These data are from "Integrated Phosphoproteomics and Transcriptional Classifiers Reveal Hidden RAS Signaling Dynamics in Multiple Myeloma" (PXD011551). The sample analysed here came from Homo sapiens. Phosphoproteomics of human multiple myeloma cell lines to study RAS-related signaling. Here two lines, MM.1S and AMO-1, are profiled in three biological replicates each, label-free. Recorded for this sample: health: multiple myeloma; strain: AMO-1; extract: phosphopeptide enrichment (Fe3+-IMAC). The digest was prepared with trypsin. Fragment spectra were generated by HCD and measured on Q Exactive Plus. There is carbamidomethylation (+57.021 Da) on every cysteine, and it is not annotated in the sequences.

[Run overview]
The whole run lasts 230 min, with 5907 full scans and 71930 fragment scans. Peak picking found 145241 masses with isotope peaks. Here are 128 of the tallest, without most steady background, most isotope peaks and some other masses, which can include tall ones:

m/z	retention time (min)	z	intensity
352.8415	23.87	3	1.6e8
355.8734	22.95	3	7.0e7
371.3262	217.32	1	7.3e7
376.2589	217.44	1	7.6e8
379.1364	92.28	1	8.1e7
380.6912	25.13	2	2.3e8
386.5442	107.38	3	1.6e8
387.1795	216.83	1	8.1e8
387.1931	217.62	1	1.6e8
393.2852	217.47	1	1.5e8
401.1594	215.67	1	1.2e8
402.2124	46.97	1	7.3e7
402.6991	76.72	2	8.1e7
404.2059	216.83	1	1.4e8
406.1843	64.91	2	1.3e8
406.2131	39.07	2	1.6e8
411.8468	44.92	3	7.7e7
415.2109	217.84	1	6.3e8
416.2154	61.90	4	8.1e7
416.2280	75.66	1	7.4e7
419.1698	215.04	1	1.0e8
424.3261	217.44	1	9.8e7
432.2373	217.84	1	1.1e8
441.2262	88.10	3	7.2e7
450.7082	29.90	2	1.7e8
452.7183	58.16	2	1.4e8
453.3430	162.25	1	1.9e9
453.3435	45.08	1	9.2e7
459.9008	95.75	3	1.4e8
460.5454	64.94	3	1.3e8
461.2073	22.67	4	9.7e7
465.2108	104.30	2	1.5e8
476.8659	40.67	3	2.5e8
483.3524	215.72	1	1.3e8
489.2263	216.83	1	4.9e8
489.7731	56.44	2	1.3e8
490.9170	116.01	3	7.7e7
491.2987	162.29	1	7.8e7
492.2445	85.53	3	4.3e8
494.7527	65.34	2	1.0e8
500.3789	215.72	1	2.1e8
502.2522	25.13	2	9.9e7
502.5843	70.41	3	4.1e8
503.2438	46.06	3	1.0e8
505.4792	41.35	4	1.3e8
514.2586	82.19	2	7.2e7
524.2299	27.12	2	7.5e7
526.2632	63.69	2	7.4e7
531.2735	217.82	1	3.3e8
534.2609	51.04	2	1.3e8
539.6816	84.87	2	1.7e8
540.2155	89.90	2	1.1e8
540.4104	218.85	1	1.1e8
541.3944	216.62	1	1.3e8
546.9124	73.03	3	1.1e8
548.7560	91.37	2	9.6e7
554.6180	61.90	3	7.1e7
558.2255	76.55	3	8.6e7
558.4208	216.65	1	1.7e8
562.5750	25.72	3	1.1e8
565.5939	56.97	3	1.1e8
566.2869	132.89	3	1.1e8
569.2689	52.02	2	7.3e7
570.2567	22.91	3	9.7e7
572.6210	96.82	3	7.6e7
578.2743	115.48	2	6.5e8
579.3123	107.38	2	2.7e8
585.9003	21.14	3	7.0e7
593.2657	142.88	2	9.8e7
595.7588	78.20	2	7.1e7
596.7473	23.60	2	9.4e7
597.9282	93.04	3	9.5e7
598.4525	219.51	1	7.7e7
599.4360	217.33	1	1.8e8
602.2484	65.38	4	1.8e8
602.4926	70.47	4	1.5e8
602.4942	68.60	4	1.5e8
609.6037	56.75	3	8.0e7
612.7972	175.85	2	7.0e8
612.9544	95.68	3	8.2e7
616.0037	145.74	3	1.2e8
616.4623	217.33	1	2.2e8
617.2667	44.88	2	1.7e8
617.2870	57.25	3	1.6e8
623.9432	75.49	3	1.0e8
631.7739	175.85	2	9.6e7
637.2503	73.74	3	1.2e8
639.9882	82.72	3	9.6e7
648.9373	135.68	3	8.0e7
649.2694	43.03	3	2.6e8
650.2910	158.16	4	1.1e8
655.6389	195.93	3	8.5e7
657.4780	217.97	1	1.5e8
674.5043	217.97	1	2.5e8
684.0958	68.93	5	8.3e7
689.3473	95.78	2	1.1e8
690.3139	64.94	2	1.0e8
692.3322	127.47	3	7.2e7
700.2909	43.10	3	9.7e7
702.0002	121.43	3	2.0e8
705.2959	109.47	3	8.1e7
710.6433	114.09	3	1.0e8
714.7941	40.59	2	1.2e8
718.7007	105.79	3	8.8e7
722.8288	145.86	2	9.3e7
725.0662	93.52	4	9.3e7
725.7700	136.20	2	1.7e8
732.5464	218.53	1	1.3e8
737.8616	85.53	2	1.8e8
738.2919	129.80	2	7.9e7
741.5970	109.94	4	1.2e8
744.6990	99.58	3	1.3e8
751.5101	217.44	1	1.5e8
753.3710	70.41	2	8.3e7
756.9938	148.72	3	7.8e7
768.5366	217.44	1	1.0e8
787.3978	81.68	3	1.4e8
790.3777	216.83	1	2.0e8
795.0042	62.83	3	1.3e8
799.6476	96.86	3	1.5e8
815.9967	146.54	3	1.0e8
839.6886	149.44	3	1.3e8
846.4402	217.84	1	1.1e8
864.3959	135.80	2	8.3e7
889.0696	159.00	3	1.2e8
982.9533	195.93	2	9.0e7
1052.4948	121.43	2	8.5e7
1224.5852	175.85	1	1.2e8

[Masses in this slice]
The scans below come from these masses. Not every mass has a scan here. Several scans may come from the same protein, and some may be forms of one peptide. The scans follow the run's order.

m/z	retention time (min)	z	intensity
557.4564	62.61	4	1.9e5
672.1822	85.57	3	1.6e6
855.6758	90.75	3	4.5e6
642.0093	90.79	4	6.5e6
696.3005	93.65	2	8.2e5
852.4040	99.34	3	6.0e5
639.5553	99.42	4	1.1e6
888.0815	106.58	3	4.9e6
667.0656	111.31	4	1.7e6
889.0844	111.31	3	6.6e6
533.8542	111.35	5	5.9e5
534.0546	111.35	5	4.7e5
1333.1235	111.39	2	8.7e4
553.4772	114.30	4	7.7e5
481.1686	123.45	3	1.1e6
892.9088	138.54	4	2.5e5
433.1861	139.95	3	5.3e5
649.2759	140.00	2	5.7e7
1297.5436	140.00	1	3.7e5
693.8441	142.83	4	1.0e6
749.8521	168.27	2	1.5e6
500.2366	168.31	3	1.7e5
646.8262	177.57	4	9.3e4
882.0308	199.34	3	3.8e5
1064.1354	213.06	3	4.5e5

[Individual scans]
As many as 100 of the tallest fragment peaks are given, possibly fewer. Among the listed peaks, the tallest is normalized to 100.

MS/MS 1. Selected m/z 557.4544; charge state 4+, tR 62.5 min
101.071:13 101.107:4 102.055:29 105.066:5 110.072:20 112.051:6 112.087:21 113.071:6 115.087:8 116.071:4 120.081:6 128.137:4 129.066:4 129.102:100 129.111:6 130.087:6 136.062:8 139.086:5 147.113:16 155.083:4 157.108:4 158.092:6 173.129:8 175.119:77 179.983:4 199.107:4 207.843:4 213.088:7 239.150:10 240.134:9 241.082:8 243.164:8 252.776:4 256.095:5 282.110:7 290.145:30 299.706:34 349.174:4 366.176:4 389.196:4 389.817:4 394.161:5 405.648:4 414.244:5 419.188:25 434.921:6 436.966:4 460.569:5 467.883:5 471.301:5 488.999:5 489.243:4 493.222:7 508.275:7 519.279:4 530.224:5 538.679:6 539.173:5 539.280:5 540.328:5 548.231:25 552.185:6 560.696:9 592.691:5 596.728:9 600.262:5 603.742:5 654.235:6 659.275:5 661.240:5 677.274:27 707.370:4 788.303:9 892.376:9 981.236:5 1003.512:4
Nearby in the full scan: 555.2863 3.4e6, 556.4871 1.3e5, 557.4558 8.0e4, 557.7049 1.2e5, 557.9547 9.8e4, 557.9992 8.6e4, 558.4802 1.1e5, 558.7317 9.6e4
Peaks accounted for: nothing assigned
Assignment: not identified

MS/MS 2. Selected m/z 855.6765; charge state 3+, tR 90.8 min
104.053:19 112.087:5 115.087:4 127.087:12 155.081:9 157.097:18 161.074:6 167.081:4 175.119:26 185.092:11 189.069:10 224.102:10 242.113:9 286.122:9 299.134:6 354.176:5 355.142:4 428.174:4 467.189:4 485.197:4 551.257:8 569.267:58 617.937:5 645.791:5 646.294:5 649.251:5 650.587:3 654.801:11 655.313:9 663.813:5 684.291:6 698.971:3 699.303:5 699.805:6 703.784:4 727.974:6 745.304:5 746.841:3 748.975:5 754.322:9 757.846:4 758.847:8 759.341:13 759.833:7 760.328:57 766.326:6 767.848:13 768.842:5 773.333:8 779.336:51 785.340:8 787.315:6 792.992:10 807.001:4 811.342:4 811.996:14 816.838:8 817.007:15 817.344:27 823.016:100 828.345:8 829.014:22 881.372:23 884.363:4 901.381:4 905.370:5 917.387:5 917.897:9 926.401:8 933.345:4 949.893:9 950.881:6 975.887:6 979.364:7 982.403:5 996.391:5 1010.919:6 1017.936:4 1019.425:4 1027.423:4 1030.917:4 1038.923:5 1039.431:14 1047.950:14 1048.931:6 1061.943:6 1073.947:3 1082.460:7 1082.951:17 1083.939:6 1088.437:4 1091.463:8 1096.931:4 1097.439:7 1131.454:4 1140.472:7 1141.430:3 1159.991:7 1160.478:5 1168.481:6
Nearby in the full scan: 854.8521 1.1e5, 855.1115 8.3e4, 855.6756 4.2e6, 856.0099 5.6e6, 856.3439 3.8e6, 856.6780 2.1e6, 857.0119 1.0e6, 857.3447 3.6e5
Peaks accounted for: y1+ +R 175.119; y5+ 569.267; y6+ +D 684.291; y8+ +S(ph)Q 979.364; y11++ +RRD 703.784; y13++ +PE 816.838; y14++ +E 881.372; y19++ 1096.931; y20++ +S 1140.472; y21+++ +P 792.992; y22+++ +G 811.996; b2+ +MG 189.069; b3+ +P 286.122; b10+ 933.345; y5-H2O+ 551.257; y9-H3PO4+ 996.391; y11-H3PO4++ 654.801; y13-H3PO4++ 767.848; y16-H3PO4++ 926.401; y17-H2O++ 1030.917; y18-H3PO4++ 1019.425; y19-H3PO4++ 1047.950; y19-NH3++ 1088.437; y20-H3PO4++ 1091.463; y20-H2O++ 1131.454; y22-H3PO4++ 1168.481; b4-H2O+ 355.142; b12-H2O+ 1141.430; b15-NH3++ 785.340; b16-H3PO4++ 828.345; b18-H3PO4++ 949.893; a2+ 161.074; parent-H3PO4+++ 823.016; GP-CO internal 127.087; GP internal 155.081; PS-CO internal 157.097; PS-H2O internal 167.081; PS internal 185.092; GPS-H2O internal 224.102; GPS internal 242.113; GPSG internal 299.134; PSGGE internal 428.174; PSGGEG internal 485.197; immonium M 104.053; immonium R-NH3 112.087; y19++ M+1 1097.439
Assignment: MGPSGGEGMEPERRDS(ph)QDGSSYR - 0.99

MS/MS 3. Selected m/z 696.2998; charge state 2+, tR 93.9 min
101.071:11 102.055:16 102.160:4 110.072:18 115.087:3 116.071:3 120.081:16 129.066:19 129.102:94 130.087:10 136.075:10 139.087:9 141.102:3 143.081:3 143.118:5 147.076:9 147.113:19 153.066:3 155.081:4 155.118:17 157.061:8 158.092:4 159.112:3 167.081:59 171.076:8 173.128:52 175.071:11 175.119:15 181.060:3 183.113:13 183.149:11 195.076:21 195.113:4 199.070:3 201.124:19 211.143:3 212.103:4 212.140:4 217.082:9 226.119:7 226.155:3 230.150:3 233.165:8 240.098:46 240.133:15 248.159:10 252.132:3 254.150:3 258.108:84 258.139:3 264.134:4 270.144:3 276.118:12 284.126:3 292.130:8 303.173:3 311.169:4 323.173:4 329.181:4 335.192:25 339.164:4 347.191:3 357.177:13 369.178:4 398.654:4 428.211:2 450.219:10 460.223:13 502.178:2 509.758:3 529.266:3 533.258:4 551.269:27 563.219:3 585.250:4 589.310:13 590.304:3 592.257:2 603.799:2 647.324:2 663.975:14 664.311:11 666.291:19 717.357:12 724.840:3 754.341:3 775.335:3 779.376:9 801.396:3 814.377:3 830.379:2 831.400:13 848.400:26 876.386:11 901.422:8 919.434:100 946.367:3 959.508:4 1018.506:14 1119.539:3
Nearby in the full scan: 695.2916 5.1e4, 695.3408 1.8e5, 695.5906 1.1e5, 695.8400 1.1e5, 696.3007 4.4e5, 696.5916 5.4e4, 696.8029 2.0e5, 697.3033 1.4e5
Peaks accounted for: y1+ +K 147.113; y2+ +T 248.159; y3+ +S 335.192; y4+ +D 450.219; y5+ +T 551.269; y6+ +D 666.291; y7+ +L 779.376; y8+ +S(ph) 946.367; b2+ +SS 175.071; b3+ +T 276.118; y1-H2O+ 129.102; y1-NH3+ 130.087; y2-H2O+ 230.150; y5-H2O+ 533.258; y8-H3PO4+ 848.400; y9-H3PO4+ 919.434; y9-H3PO4++ 460.223; y10-H3PO4+ 1018.506; y10-H3PO4++ 509.758; y12-H3PO4++ 603.799; b2-H2O+ 157.061; b3-H2O+ 258.108; b4-H2O+ 357.177; b5-H2O+ 428.211; a2+ 147.076
Assignment: SSTVAS(ph)LDTDSTK - 0.99

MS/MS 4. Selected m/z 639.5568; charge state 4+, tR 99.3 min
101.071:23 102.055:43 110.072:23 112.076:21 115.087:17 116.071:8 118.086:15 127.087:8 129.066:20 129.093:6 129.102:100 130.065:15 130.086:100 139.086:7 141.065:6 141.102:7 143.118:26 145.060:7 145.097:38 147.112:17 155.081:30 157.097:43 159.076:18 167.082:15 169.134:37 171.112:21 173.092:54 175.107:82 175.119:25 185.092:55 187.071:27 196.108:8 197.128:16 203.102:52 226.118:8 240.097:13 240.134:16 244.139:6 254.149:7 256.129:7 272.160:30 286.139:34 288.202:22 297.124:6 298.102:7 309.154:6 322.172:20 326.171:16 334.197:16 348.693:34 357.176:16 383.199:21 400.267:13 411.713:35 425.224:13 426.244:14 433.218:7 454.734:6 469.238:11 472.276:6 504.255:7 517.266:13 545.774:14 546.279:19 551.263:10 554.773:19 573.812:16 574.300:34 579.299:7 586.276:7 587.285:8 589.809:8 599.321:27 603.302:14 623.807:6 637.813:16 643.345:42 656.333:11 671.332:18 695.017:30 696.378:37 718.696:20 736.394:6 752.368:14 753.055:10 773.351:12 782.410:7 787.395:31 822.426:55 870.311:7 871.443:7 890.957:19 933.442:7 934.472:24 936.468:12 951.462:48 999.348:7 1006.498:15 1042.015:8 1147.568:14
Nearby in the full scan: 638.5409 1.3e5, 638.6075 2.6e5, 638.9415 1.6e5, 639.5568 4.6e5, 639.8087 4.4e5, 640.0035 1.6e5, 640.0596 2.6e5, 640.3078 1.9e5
Peaks accounted for: y1+ +V 118.086; y2+ +G 175.107; y3+ +P 272.160; y6+ +GRN 599.321; y7+ +P 696.378; y7++ 348.693; b2+ +TT 203.102; y2-H2O+ 157.097; y3-H2O+ 254.149; y8-H3PO4++ 383.199; y9-H3PO4+ 822.426; y9-H3PO4++ 411.713; y10-H3PO4+ 951.462; y12-H3PO4++ 574.300; y18-H3PO4++ 890.957; y19-H3PO4++ 934.472; y21-H3PO4++ 1006.498; y22-H3PO4++ 1042.015; b2-H2O+ 185.092; b3-H2O+ 286.139; b4-H2O+ 357.176; PVE internal 326.171; PGRN internal 425.224; PGRNPG internal 579.299; immonium E 102.055; immonium H 110.072
Assignment: TTTAAGSSHSRPGVPVEGS(ph)PGRNPGV - 0.99

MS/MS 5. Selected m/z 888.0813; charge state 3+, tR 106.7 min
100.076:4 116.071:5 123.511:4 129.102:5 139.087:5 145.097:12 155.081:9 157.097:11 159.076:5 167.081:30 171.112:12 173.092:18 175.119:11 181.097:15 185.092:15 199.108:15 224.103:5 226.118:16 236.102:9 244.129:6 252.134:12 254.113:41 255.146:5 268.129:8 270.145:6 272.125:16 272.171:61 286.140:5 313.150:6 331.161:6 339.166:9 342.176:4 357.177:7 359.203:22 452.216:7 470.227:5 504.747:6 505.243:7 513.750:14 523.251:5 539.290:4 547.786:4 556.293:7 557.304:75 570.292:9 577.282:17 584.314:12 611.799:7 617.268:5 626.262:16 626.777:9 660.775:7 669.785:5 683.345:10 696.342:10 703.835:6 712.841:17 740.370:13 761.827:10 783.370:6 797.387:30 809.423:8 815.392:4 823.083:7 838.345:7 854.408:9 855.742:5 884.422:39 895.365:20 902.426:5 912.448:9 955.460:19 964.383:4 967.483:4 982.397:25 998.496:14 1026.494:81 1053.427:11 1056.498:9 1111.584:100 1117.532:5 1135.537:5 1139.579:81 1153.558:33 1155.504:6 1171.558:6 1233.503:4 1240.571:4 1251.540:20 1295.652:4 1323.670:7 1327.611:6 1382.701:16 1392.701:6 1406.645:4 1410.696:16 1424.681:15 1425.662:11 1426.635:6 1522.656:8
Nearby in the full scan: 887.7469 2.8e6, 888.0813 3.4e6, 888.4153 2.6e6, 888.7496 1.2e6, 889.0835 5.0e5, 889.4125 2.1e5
Peaks accounted for: nothing assigned
Assignment: no peptide assigned

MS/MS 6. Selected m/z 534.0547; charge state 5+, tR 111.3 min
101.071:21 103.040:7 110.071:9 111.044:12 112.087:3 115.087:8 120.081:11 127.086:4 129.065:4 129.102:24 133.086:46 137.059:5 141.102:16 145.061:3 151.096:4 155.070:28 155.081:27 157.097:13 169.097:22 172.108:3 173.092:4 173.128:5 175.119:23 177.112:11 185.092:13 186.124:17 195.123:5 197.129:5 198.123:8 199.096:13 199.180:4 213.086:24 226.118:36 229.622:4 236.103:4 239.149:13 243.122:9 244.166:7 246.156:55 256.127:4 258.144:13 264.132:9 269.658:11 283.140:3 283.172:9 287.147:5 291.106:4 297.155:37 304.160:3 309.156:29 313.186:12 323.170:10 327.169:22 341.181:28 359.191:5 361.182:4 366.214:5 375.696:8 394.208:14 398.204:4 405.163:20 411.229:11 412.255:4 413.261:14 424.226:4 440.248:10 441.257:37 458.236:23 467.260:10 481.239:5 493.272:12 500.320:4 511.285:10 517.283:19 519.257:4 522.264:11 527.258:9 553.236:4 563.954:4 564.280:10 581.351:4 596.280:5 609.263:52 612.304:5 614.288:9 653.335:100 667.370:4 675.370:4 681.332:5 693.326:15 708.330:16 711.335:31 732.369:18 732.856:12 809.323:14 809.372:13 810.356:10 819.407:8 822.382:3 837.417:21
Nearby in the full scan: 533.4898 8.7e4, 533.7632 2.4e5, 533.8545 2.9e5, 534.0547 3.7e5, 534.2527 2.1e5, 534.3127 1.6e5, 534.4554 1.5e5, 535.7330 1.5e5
Peaks accounted for: y1+ +R 175.119; y2+ +A 246.156; y3+ +D 361.182; y4+ +P 458.236; y4++ 229.622; y7+ +PSS(ph) 809.323; y7++ 405.163; y10++ +PAQ 553.236; b5+ 441.257; b6++ +P 269.658; b7+ +D 653.335; b7++ 327.169; b8++ +P 375.696; b9+ +S 837.417; y5-H3PO4+ 527.258; y5-H3PO4++ 264.132; y6-H3PO4+ 614.288; y7-H3PO4+ 711.335; b2-NH3+ 239.149; b2-NH3++ 120.081; b5-NH3+ 424.226; b8-H2O+ 732.369; b9-H2O+ 819.407; a5+ 413.261; GAP internal 226.118; TPG internal 256.127; GGAP internal 283.140; PAQ internal 297.155; PGAP internal 323.170; PAQP internal 394.208; PGATA internal 398.204; PAQPS internal 481.239; PGAPAQ internal 522.264; immonium Q 101.071; immonium R-NH3 112.087
Assignment: VRGGAPDPSPGATATPGAPAQPSS(ph)PDAR at M+1 - 0.90

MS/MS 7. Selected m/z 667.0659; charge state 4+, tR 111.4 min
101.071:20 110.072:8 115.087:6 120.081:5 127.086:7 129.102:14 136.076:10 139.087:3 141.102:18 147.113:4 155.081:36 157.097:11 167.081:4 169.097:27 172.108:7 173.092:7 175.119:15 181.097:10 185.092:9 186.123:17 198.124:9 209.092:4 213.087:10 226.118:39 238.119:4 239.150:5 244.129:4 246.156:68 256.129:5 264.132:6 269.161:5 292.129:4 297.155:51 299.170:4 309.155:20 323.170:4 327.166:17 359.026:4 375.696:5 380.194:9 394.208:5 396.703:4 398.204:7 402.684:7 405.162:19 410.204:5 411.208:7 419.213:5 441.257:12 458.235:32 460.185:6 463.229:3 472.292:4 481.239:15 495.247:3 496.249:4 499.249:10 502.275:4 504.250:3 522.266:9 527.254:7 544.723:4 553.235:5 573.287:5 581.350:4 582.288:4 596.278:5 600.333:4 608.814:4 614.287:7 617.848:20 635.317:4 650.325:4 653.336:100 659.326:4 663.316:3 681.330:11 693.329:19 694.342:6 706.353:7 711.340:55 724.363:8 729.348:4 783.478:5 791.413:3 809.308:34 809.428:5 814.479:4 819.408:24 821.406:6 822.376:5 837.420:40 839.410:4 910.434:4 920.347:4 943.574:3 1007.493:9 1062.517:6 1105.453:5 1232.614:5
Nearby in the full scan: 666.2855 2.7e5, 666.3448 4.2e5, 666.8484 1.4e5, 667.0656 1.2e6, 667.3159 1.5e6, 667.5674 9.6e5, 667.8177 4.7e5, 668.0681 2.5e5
Peaks accounted for: y1+ +R 175.119; y2+ +A 246.156; y3++ +D 181.097; y4+ +P 458.235; y7+ +PSS(ph) 809.308; y7++ 405.162; y10+ +PAQ 1105.453; y10++ 553.235; b5+ 441.257; b7+ +PD 653.336; b7++ 327.166; b8++ +P 375.696; b9+ +S 837.420; b9++ 419.213; b11++ +PG 496.249; b12+ +A 1062.517; b13++ +T 582.288; y5-H3PO4+ 527.254; y5-H3PO4++ 264.132; y6-H3PO4+ 614.287; y7-H3PO4+ 711.340; y8-H3PO4+ 839.410; y8-NH3+ 920.347; y8-H2O++ 460.185; y9-H3PO4+ 910.434; y10-H3PO4+ 1007.493; y10-H3PO4++ 504.250; y10-NH3++ 544.723; y13-H3PO4+ 1232.614; b2-NH3+ 239.150; b2-NH3++ 120.081; b7-H2O+ 635.317; b9-H2O+ 819.408; b9-H2O++ 410.204; b13-H2O++ 573.287; b14-H2O++ 608.814; b15-H2O++ 659.326; a9+ 809.428; PG-CO internal 127.086; AP-CO internal 141.102; PG internal 155.081; PS-CO internal 157.097; PS-H2O internal 167.081; AP internal 169.097; AT internal 173.092; PS internal 185.092; QP-CO internal 198.124; PD internal 213.087; QP internal 226.118; TPG-H2O internal 238.119; ATA internal 244.129; TPG internal 256.129; PAQ internal 297.155; PGAP internal 323.170; PAQP internal 394.208; PGATA internal 398.204; PAQPS internal 481.239; PGATAT internal 499.249; PGAPAQ internal 522.266; immonium Q 101.071
Assignment: VRGGAPDPSPGATATPGAPAQPSS(ph)PDAR - 0.98

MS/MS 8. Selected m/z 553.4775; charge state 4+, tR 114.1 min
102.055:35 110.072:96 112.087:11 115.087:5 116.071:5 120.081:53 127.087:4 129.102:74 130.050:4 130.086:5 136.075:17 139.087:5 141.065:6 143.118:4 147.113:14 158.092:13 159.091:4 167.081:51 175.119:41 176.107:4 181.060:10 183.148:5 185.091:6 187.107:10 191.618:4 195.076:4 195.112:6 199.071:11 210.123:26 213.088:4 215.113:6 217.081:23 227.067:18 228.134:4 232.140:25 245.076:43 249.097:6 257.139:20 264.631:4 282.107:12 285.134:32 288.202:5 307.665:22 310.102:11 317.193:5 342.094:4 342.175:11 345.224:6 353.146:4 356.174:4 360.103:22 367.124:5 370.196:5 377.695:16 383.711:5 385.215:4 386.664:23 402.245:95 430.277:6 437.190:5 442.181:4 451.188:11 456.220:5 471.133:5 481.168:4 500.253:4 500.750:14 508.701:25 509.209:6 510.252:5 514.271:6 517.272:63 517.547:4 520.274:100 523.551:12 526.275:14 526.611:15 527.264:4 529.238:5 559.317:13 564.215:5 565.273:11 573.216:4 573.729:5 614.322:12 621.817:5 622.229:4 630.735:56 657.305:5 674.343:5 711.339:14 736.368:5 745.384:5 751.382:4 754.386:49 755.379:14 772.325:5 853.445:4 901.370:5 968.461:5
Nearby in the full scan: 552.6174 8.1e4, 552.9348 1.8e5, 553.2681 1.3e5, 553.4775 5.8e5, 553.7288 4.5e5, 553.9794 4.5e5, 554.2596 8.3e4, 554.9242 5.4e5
Peaks accounted for: y1+ +R 175.119; y2+ +G 232.140; y3+ +L 345.224; y4+ +G 402.245; y5+ +D 517.272; y6+ +P 614.322; y6++ 307.665; b2+ +HF 285.134; b4++ +KD 264.631; b5+ +E 657.305; b6+ +D 772.325; b6++ 386.664; b7+ +E 901.370; b7++ 451.188; b8++ +D 508.701; b9++ +E 573.216; b10++ +D 630.735; y1-NH3+ 158.092; y2-NH3+ 215.113; y4-NH3+ 385.215; y7-H3PO4++ 342.175; y8-H3PO4+ 754.386; y8-H3PO4++ 377.695; y9-H3PO4+ 853.445; b7-H2O++ 442.181; b9-H2O++ 564.215; b10-NH3++ 622.229; a2+ 257.139; PD-CO internal 185.091; PD internal 213.088; DE-CO internal 217.081; DE-H2O internal 227.067; GLG internal 228.134; DE internal 245.076; DED-H2O internal 342.094; DED internal 360.103; immonium E 102.055; immonium H 110.072; immonium R-NH3 112.087; immonium F 120.081
Assignment: HFKDEDEDEDVAS(ph)PDGLGR - 0.99

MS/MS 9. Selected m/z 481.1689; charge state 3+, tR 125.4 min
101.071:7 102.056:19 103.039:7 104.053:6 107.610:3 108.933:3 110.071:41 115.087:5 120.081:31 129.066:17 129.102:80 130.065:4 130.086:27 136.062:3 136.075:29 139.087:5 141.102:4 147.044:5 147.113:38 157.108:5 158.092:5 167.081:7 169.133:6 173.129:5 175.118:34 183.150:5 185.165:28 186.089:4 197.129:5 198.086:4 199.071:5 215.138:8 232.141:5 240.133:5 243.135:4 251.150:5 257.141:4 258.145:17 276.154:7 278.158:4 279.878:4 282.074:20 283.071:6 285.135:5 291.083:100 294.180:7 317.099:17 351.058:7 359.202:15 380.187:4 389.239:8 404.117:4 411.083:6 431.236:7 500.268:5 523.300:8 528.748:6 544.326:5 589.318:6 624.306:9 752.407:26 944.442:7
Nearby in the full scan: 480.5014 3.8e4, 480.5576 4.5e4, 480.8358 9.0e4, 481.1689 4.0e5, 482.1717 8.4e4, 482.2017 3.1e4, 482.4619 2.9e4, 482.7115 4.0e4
Peaks accounted for: nothing assigned
Assignment: no reliable match

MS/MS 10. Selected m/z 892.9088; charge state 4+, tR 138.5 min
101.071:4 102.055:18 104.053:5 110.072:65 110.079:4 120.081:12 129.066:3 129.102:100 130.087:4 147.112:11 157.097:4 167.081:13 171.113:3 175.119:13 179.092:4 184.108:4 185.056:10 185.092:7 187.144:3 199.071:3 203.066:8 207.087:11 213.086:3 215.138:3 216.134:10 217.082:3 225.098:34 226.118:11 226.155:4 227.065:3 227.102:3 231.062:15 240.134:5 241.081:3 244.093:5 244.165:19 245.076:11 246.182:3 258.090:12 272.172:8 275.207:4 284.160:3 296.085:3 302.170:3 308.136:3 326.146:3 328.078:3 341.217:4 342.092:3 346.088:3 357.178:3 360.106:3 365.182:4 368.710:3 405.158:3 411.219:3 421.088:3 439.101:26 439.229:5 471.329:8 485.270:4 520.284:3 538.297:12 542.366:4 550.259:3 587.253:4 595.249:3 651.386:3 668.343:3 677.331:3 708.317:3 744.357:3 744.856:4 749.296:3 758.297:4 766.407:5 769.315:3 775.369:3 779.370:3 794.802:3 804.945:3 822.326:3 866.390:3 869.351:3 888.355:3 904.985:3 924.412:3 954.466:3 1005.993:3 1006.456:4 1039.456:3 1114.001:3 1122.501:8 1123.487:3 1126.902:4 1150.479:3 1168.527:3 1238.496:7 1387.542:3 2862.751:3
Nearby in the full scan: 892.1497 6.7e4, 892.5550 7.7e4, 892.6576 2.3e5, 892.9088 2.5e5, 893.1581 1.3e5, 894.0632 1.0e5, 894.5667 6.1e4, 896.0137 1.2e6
Peaks accounted for: y1+ +K 147.112; y2+ +P 244.165; y5+ +PSS(ph) 595.249; y7+ +SS 769.315; y11+ 1238.496; b2+ +HS 225.098; b3+ +T 326.146; b4+ +I 439.229; b5+ +V 538.297; b6+ +L 651.386; b7+ +D 766.407; b12++ 677.331; y1-H2O+ 129.102; y1-NH3+ 130.087; y2-H2O+ 226.155; y3-H3PO4++ 157.097; b2-H2O+ 207.087; b3-H2O+ 308.136; b5-H2O+ 520.284; b18-NH3++ 954.466; STI-H2O internal 284.160; STI internal 302.170; SPTA internal 357.178; PCF internal 405.158; PTASK internal 485.270; immonium E 102.055; immonium H 110.072; immonium F 120.081
Assignment: HSTIVLDTNDKESPTASKPCFPENESSPSS(ph)PK at M+2 - 0.75; HSTIVLDTNDKESPTASKPCFPENESSPS(ph)SPK at M+2 - 0.10
Positional isomers that this scan does not fully resolve.

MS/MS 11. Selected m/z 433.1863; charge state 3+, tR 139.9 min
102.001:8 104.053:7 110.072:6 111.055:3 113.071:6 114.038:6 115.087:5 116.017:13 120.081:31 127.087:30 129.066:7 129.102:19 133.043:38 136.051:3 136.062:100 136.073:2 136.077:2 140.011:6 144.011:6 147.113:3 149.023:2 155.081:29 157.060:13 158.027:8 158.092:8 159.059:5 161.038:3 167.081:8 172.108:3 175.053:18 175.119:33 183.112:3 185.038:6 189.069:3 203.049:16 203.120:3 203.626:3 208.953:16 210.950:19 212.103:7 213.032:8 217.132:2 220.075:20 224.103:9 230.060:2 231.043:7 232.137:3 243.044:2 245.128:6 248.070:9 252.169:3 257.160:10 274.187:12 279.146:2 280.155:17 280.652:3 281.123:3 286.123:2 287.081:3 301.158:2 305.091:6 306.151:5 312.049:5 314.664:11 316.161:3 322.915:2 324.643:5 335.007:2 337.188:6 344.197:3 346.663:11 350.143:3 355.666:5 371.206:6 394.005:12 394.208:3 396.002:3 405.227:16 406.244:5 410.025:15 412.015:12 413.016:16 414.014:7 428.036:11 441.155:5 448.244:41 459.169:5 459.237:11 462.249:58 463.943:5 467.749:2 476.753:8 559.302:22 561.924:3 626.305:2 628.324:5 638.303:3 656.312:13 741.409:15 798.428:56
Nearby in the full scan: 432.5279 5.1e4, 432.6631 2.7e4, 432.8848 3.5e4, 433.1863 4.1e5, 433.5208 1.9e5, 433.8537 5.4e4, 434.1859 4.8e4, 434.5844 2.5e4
Peaks accounted for: y1+ +R 175.119; y2+ +V 274.187; y3+ +M 405.227; y3++ 203.120; y4+ +G 462.249; y5+ +P 559.302; y5++ 280.155; b2+ +CS 248.070; b3+ +G 305.091; b5+ +PG 459.169; y1-NH3+ 158.092; y2-NH3+ 257.160; y6-H3PO4+ 628.324; y6-H3PO4++ 314.664; y7-H3PO4+ 741.409; y7-H3PO4++ 371.206; y8-H3PO4+ 798.428; y9-H3PO4++ 448.244; y10-H3PO4++ 476.753; b2-H2O+ 230.060; b3-H2O+ 287.081; b5-H2O+ 441.155; a1+ 133.043; a2+ 220.075; GPG internal 212.103; PGM internal 286.123; immonium M 104.053
Assignment: CSGPGLS(ph)PGMVR - 0.99

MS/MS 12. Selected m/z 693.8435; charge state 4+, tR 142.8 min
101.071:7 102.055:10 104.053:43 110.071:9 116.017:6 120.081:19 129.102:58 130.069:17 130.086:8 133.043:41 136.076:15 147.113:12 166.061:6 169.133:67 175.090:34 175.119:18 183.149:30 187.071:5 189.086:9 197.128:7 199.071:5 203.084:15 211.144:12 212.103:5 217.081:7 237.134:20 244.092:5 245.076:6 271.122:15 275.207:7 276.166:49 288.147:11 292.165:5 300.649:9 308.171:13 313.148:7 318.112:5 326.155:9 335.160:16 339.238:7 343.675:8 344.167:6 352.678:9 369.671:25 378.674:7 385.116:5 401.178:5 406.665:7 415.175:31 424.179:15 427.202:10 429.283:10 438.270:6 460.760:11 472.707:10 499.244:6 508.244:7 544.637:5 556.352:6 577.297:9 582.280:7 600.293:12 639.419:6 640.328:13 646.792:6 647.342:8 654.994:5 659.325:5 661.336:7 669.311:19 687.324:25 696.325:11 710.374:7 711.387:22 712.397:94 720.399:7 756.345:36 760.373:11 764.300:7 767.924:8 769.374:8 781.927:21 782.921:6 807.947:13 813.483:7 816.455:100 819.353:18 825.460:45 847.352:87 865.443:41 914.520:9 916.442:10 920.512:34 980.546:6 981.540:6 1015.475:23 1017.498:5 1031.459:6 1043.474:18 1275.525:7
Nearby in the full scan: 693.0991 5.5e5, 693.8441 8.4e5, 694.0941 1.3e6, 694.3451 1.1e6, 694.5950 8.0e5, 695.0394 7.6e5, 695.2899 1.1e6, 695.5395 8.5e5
Peaks accounted for: y1+ +R 175.119; y2+ +T 276.166; y6+ 712.397; y10++ 646.792; y11++ +V 696.325; y12++ +K 760.373; y14++ +PI 865.443; y14+++ 577.297; b2+ +MR 288.147; b4+ +PN 499.244; b5+ +T 600.293; b5++ 300.649; b6+ +S 687.324; b6++ 344.167; b7+ +C 847.352; b7++ 424.179; b8++ +P 472.707; b9+ +V 1043.474; y11-H3PO4++ 647.342; y12-H3PO4++ 711.387; y13-H3PO4++ 767.924; y14-H3PO4++ 816.455; y16-H3PO4++ 914.520; b2-NH3+ 271.122; b5-H2O+ 582.280; b6-H2O+ 669.311; b6-H2O++ 335.160; b7-H2O++ 415.175; a6+ 659.325; a7+ 819.353; a9+ 1015.475; PV-CO internal 169.133; PI-CO internal 183.149; TS internal 189.086; PV internal 197.128; PI internal 211.144; PN internal 212.103; PNT internal 313.148; PIK internal 339.238; immonium E 102.055; immonium M 104.053; immonium C(cam) 133.043
Assignment: MRPNTSCPVPIKVCPRS(ph)PPLETR - 0.99

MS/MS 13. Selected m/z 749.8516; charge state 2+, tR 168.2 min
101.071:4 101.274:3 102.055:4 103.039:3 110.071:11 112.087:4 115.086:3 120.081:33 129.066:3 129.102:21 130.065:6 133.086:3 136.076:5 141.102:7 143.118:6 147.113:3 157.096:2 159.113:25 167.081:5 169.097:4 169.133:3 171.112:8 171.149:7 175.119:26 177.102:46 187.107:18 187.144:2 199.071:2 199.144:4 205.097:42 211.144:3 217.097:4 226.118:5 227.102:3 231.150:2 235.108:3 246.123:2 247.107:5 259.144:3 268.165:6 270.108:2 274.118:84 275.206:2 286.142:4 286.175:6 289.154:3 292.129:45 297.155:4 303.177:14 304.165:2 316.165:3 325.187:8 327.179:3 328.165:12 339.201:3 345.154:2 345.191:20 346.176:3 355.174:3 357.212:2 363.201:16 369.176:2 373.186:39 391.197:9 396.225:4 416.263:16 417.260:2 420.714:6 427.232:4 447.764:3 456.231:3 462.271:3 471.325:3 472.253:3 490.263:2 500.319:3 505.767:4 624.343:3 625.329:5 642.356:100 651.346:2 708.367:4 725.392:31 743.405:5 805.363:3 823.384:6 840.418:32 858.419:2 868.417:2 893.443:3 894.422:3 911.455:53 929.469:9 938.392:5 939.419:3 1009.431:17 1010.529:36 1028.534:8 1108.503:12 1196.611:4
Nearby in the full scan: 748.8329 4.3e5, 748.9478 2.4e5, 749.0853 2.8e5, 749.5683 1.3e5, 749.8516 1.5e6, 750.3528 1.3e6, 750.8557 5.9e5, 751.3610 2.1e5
Peaks accounted for: y1+ +R 175.119; y2+ +Q 303.177; y3+ +L 416.263; y5+ +PE 642.356; y7+ +DT(ph) 938.392; y8+ +A 1009.431; y9+ +V 1108.503; b2+ +GF 205.097; b3+ +S 292.129; b4+ +V 391.197; b5+ +V 490.263; y5-H2O+ 624.343; y5-NH3+ 625.329; y6-H3PO4+ 725.392; y6-H2O+ 805.363; y6-H3PO4++ 363.201; y7-H3PO4+ 840.418; y7-H3PO4++ 420.714; y8-H3PO4+ 911.455; y8-H3PO4++ 456.231; y9-H3PO4+ 1010.529; y9-H3PO4++ 505.767; b3-H2O+ 274.118; b4-H2O+ 373.186; b5-H2O+ 472.253; a2+ 177.102; a5+ 462.271; VA-CO internal 143.118; SV-CO internal 159.113; SV-H2O internal 169.097; VA internal 171.112; VV-CO internal 171.149; SV internal 187.107; VV internal 199.144; FS-H2O internal 217.097; PE internal 227.102; FS internal 235.108; SVV-H2O internal 268.165; VAD internal 286.142; SVV internal 286.175; SVVA internal 357.212; immonium Q 101.071; immonium E 102.055; immonium R-NH3 112.087; immonium F 120.081
Assignment: GFSVVADT(ph)PELQR - 0.99

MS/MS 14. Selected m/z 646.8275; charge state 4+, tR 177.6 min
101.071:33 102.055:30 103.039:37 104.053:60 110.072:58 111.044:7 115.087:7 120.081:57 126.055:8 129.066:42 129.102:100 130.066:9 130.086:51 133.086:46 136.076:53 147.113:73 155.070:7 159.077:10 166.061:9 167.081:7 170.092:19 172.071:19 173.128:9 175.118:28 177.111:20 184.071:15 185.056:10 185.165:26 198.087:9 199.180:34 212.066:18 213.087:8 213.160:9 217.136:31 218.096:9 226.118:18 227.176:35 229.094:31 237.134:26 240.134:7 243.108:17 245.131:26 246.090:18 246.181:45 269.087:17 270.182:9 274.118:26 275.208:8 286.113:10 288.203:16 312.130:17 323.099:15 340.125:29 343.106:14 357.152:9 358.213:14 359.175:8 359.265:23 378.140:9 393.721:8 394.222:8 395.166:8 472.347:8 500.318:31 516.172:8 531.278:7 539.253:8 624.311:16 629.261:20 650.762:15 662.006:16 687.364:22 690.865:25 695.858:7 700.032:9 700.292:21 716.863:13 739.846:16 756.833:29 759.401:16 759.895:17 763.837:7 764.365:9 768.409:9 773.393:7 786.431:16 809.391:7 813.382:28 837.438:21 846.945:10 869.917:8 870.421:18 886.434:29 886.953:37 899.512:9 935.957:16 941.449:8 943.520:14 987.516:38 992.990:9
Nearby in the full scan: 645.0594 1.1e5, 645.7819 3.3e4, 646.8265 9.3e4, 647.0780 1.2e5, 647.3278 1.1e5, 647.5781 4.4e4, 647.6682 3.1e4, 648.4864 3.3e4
Peaks accounted for: y1+ +K 147.113; y2+ +V 246.181; y3+ +L 359.265; y4+ +I 472.347; y8+ 987.516; y13+++ 539.253; y15++ +GV 886.434; y16++ +V 935.957; y16+++ 624.311; y17+++ +L 662.006; b2+ +AG 129.066; b3+ +N 243.108; b4+ +N 357.152; y1-H2O+ 129.102; y1-NH3+ 130.086; y12-H3PO4++ 690.865; y13-H3PO4++ 759.401; y15-H3PO4++ 837.438; y17-H3PO4++ 943.520; b4-NH3+ 340.125; a2+ 101.071; LVG internal 270.182; GNN internal 286.113; MLL internal 358.213; NML internal 359.175; PCEE internal 516.172; PCEEI internal 629.261; immonium E 102.055; immonium M 104.053; immonium H 110.072
Assignment: AGNNMLLVGVHGPRT(ph)PCEEILVK - 0.99

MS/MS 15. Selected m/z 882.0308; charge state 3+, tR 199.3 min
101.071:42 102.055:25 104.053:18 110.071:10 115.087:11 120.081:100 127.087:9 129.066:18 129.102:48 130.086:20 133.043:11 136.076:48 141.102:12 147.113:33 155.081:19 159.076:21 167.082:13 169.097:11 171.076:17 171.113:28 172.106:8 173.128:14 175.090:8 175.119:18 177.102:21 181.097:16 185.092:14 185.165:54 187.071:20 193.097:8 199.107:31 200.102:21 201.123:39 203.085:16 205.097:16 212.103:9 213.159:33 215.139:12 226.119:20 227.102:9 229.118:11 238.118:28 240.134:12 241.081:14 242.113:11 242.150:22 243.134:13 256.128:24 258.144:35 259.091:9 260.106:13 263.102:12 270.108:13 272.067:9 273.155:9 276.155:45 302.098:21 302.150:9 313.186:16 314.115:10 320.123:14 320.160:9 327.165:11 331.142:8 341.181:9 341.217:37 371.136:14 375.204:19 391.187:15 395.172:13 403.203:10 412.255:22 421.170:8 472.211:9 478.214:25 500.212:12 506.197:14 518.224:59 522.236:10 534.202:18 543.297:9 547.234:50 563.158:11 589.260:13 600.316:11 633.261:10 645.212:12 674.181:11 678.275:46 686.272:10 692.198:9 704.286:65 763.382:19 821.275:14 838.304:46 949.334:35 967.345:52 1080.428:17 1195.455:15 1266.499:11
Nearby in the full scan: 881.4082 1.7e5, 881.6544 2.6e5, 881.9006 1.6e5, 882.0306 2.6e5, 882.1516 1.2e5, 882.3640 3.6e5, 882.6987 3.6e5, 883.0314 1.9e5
Peaks accounted for: y1+ +K 147.113; y2+ +E 276.155; y4+ +SD 478.214; y5+ +S(ph) 645.212; b2+ +VL 213.159; b3+ +Q 341.217; b4+ +A 412.255; b5+ +M 543.297; b6+ +G 600.316; b7+ +Y 763.382; y1-H2O+ 129.102; y1-NH3+ 130.086; y2-H2O+ 258.144; y5-H3PO4+ 547.234; y6-H3PO4+ 678.275; y7-H3PO4+ 838.304; y8-H3PO4+ 967.345; y9-H3PO4+ 1080.428; y10-H3PO4+ 1195.455; y11-H3PO4+ 1266.499; a2+ 185.165; PTG-H2O internal 238.118; PTG internal 256.128; AMG internal 260.106; DAD internal 302.098; LQA internal 313.186; GFD internal 320.123; QAM internal 331.142; TGFD internal 421.170; PTGFD internal 518.224; IECM internal 534.202; PTGFDA internal 589.260; immonium Q 101.071; immonium E 102.055; immonium M 104.053; immonium F 120.081; immonium C(cam) 133.043; immonium Y 136.076
Assignment: VLQAMGYPTGFDADIECMS(ph)SDEK - 0.95

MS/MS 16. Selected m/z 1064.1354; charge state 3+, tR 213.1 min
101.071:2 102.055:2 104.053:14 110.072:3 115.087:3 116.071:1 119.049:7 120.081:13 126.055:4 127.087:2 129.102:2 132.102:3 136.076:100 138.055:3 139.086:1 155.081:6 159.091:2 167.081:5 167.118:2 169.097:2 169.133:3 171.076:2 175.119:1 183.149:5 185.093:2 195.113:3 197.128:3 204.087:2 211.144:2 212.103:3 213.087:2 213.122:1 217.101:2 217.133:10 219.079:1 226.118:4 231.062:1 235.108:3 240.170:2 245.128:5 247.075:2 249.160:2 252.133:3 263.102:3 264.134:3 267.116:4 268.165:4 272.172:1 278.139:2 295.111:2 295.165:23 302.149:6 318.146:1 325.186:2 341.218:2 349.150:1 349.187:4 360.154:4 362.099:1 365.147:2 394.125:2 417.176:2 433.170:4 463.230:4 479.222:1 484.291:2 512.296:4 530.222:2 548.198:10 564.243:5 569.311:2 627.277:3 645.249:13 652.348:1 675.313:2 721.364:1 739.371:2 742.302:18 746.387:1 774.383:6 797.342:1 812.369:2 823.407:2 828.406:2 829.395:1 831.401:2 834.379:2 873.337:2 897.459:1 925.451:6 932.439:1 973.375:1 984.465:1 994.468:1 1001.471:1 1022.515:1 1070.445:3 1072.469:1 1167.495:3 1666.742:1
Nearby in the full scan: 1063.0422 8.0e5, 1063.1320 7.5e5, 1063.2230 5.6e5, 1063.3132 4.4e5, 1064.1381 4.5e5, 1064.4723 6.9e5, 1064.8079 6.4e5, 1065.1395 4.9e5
Peaks accounted for: y1+ +L 132.102; y2+ +Y 295.165; y9+ 1070.445; y10+ +P 1167.495; b2+ +FD 263.102; b3+ +P 360.154; b5+ +FG 564.243; b7+ +PI 774.383; b8+ +G 831.401; b9+ +T 932.439; b10-H3PO4+ 1001.471; a2+ 235.108; a7+ 746.387; GP-CO internal 127.087; GP internal 155.081; PP-CO internal 167.118; PI-CO internal 183.149; DP-CO internal 185.093; PP internal 195.113; PI internal 211.144; PN internal 212.103; DP internal 213.087; PF-CO internal 217.133; DM-CO internal 219.079; DD internal 231.062; PF internal 245.128; DM internal 247.075; PPG internal 252.133; MY-CO internal 267.116; GPI internal 268.165; MY internal 295.111; PFG internal 302.149; PGY internal 318.146; GPIG internal 325.186; PPGP internal 349.187; DDM internal 362.099; YDD internal 394.125; DPFG internal 417.176; PGYD internal 433.170; PDHL internal 463.230; PPGYD internal 530.222; PGYDD internal 548.198; PPPGYD internal 627.277; PPGYDD internal 645.249; immonium M 104.053; immonium H 110.072; immonium F 120.081; immonium Y 136.076
Assignment: FDPFGPIGTS(ph)PPGPNPDHLPPPGYDDMYL - 0.85

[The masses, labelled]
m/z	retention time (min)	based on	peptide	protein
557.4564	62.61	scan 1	unknown	-
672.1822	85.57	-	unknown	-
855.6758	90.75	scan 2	MGPSGGEGMEPERRDS(ph)QDGSSYR	LASP1
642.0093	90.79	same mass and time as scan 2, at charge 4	MGPSGGEGMEPERRDS(ph)QDGSSYR	LASP1
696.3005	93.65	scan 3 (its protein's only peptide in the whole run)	SSTVAS(ph)LDTDSTK	ITGB1BP1 (rests on one peptide)
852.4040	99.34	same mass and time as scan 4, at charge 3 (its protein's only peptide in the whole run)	TTTAAGSSHSRPGVPVEGS(ph)PGRNPGV	CNNM3 (rests on one peptide)
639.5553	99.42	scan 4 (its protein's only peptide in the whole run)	TTTAAGSSHSRPGVPVEGS(ph)PGRNPGV	CNNM3 (rests on one peptide)
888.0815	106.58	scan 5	unknown	-
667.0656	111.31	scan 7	VRGGAPDPSPGATATPGAPAQPSS(ph)PDAR	ZBTB7A
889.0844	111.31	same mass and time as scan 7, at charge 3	VRGGAPDPSPGATATPGAPAQPSS(ph)PDAR	ZBTB7A
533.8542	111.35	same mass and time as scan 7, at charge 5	VRGGAPDPSPGATATPGAPAQPSS(ph)PDAR	ZBTB7A
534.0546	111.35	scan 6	VRGGAPDPSPGATATPGAPAQPSS(ph)PDAR at M+1	ZBTB7A
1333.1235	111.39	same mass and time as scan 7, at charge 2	VRGGAPDPSPGATATPGAPAQPSS(ph)PDAR	ZBTB7A
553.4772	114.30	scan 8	HFKDEDEDEDVAS(ph)PDGLGR	ZBTB7A
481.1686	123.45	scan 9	unknown	-
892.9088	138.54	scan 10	HSTIVLDTNDKESPTASKPCFPENESSPSS(ph)PK at M+2 (site uncertain)	ARHGAP12
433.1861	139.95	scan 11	CSGPGLS(ph)PGMVR	FLNA
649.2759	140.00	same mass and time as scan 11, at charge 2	CSGPGLS(ph)PGMVR	FLNA
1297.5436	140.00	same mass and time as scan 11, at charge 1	CSGPGLS(ph)PGMVR	FLNA
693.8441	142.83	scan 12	MRPNTSCPVPIKVCPRS(ph)PPLETR	BACH2
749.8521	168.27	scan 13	GFSVVADT(ph)PELQR	LASP1
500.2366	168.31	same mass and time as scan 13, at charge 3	GFSVVADT(ph)PELQR	LASP1
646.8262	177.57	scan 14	AGNNMLLVGVHGPRT(ph)PCEEILVK	FLNA
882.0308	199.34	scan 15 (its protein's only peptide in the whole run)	VLQAMGYPTGFDADIECMS(ph)SDEK	STRBP (rests on one peptide)
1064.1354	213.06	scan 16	FDPFGPIGTS(ph)PPGPNPDHLPPPGYDDMYL	PSMF1

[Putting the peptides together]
- Scans 2 and 13: 2 peptides of LIM and SH3 domain protein 1 (LASP1, Q14847). These scans cover residues 97-109 and 131-153 of its 261 residues.
- Scans 6, 7 and 8: 2 peptides of Zinc finger and BTB domain-containing protein 7A (ZBTB7A, O95365). These scans cover residues 503-530 and 537-555 of its 584 residues.
- Scans 11 and 14: 2 peptides of Filamin-A (FLNA, P21333). These scans cover residues 1453-1464 and 2585-2607 of its 2647 residues.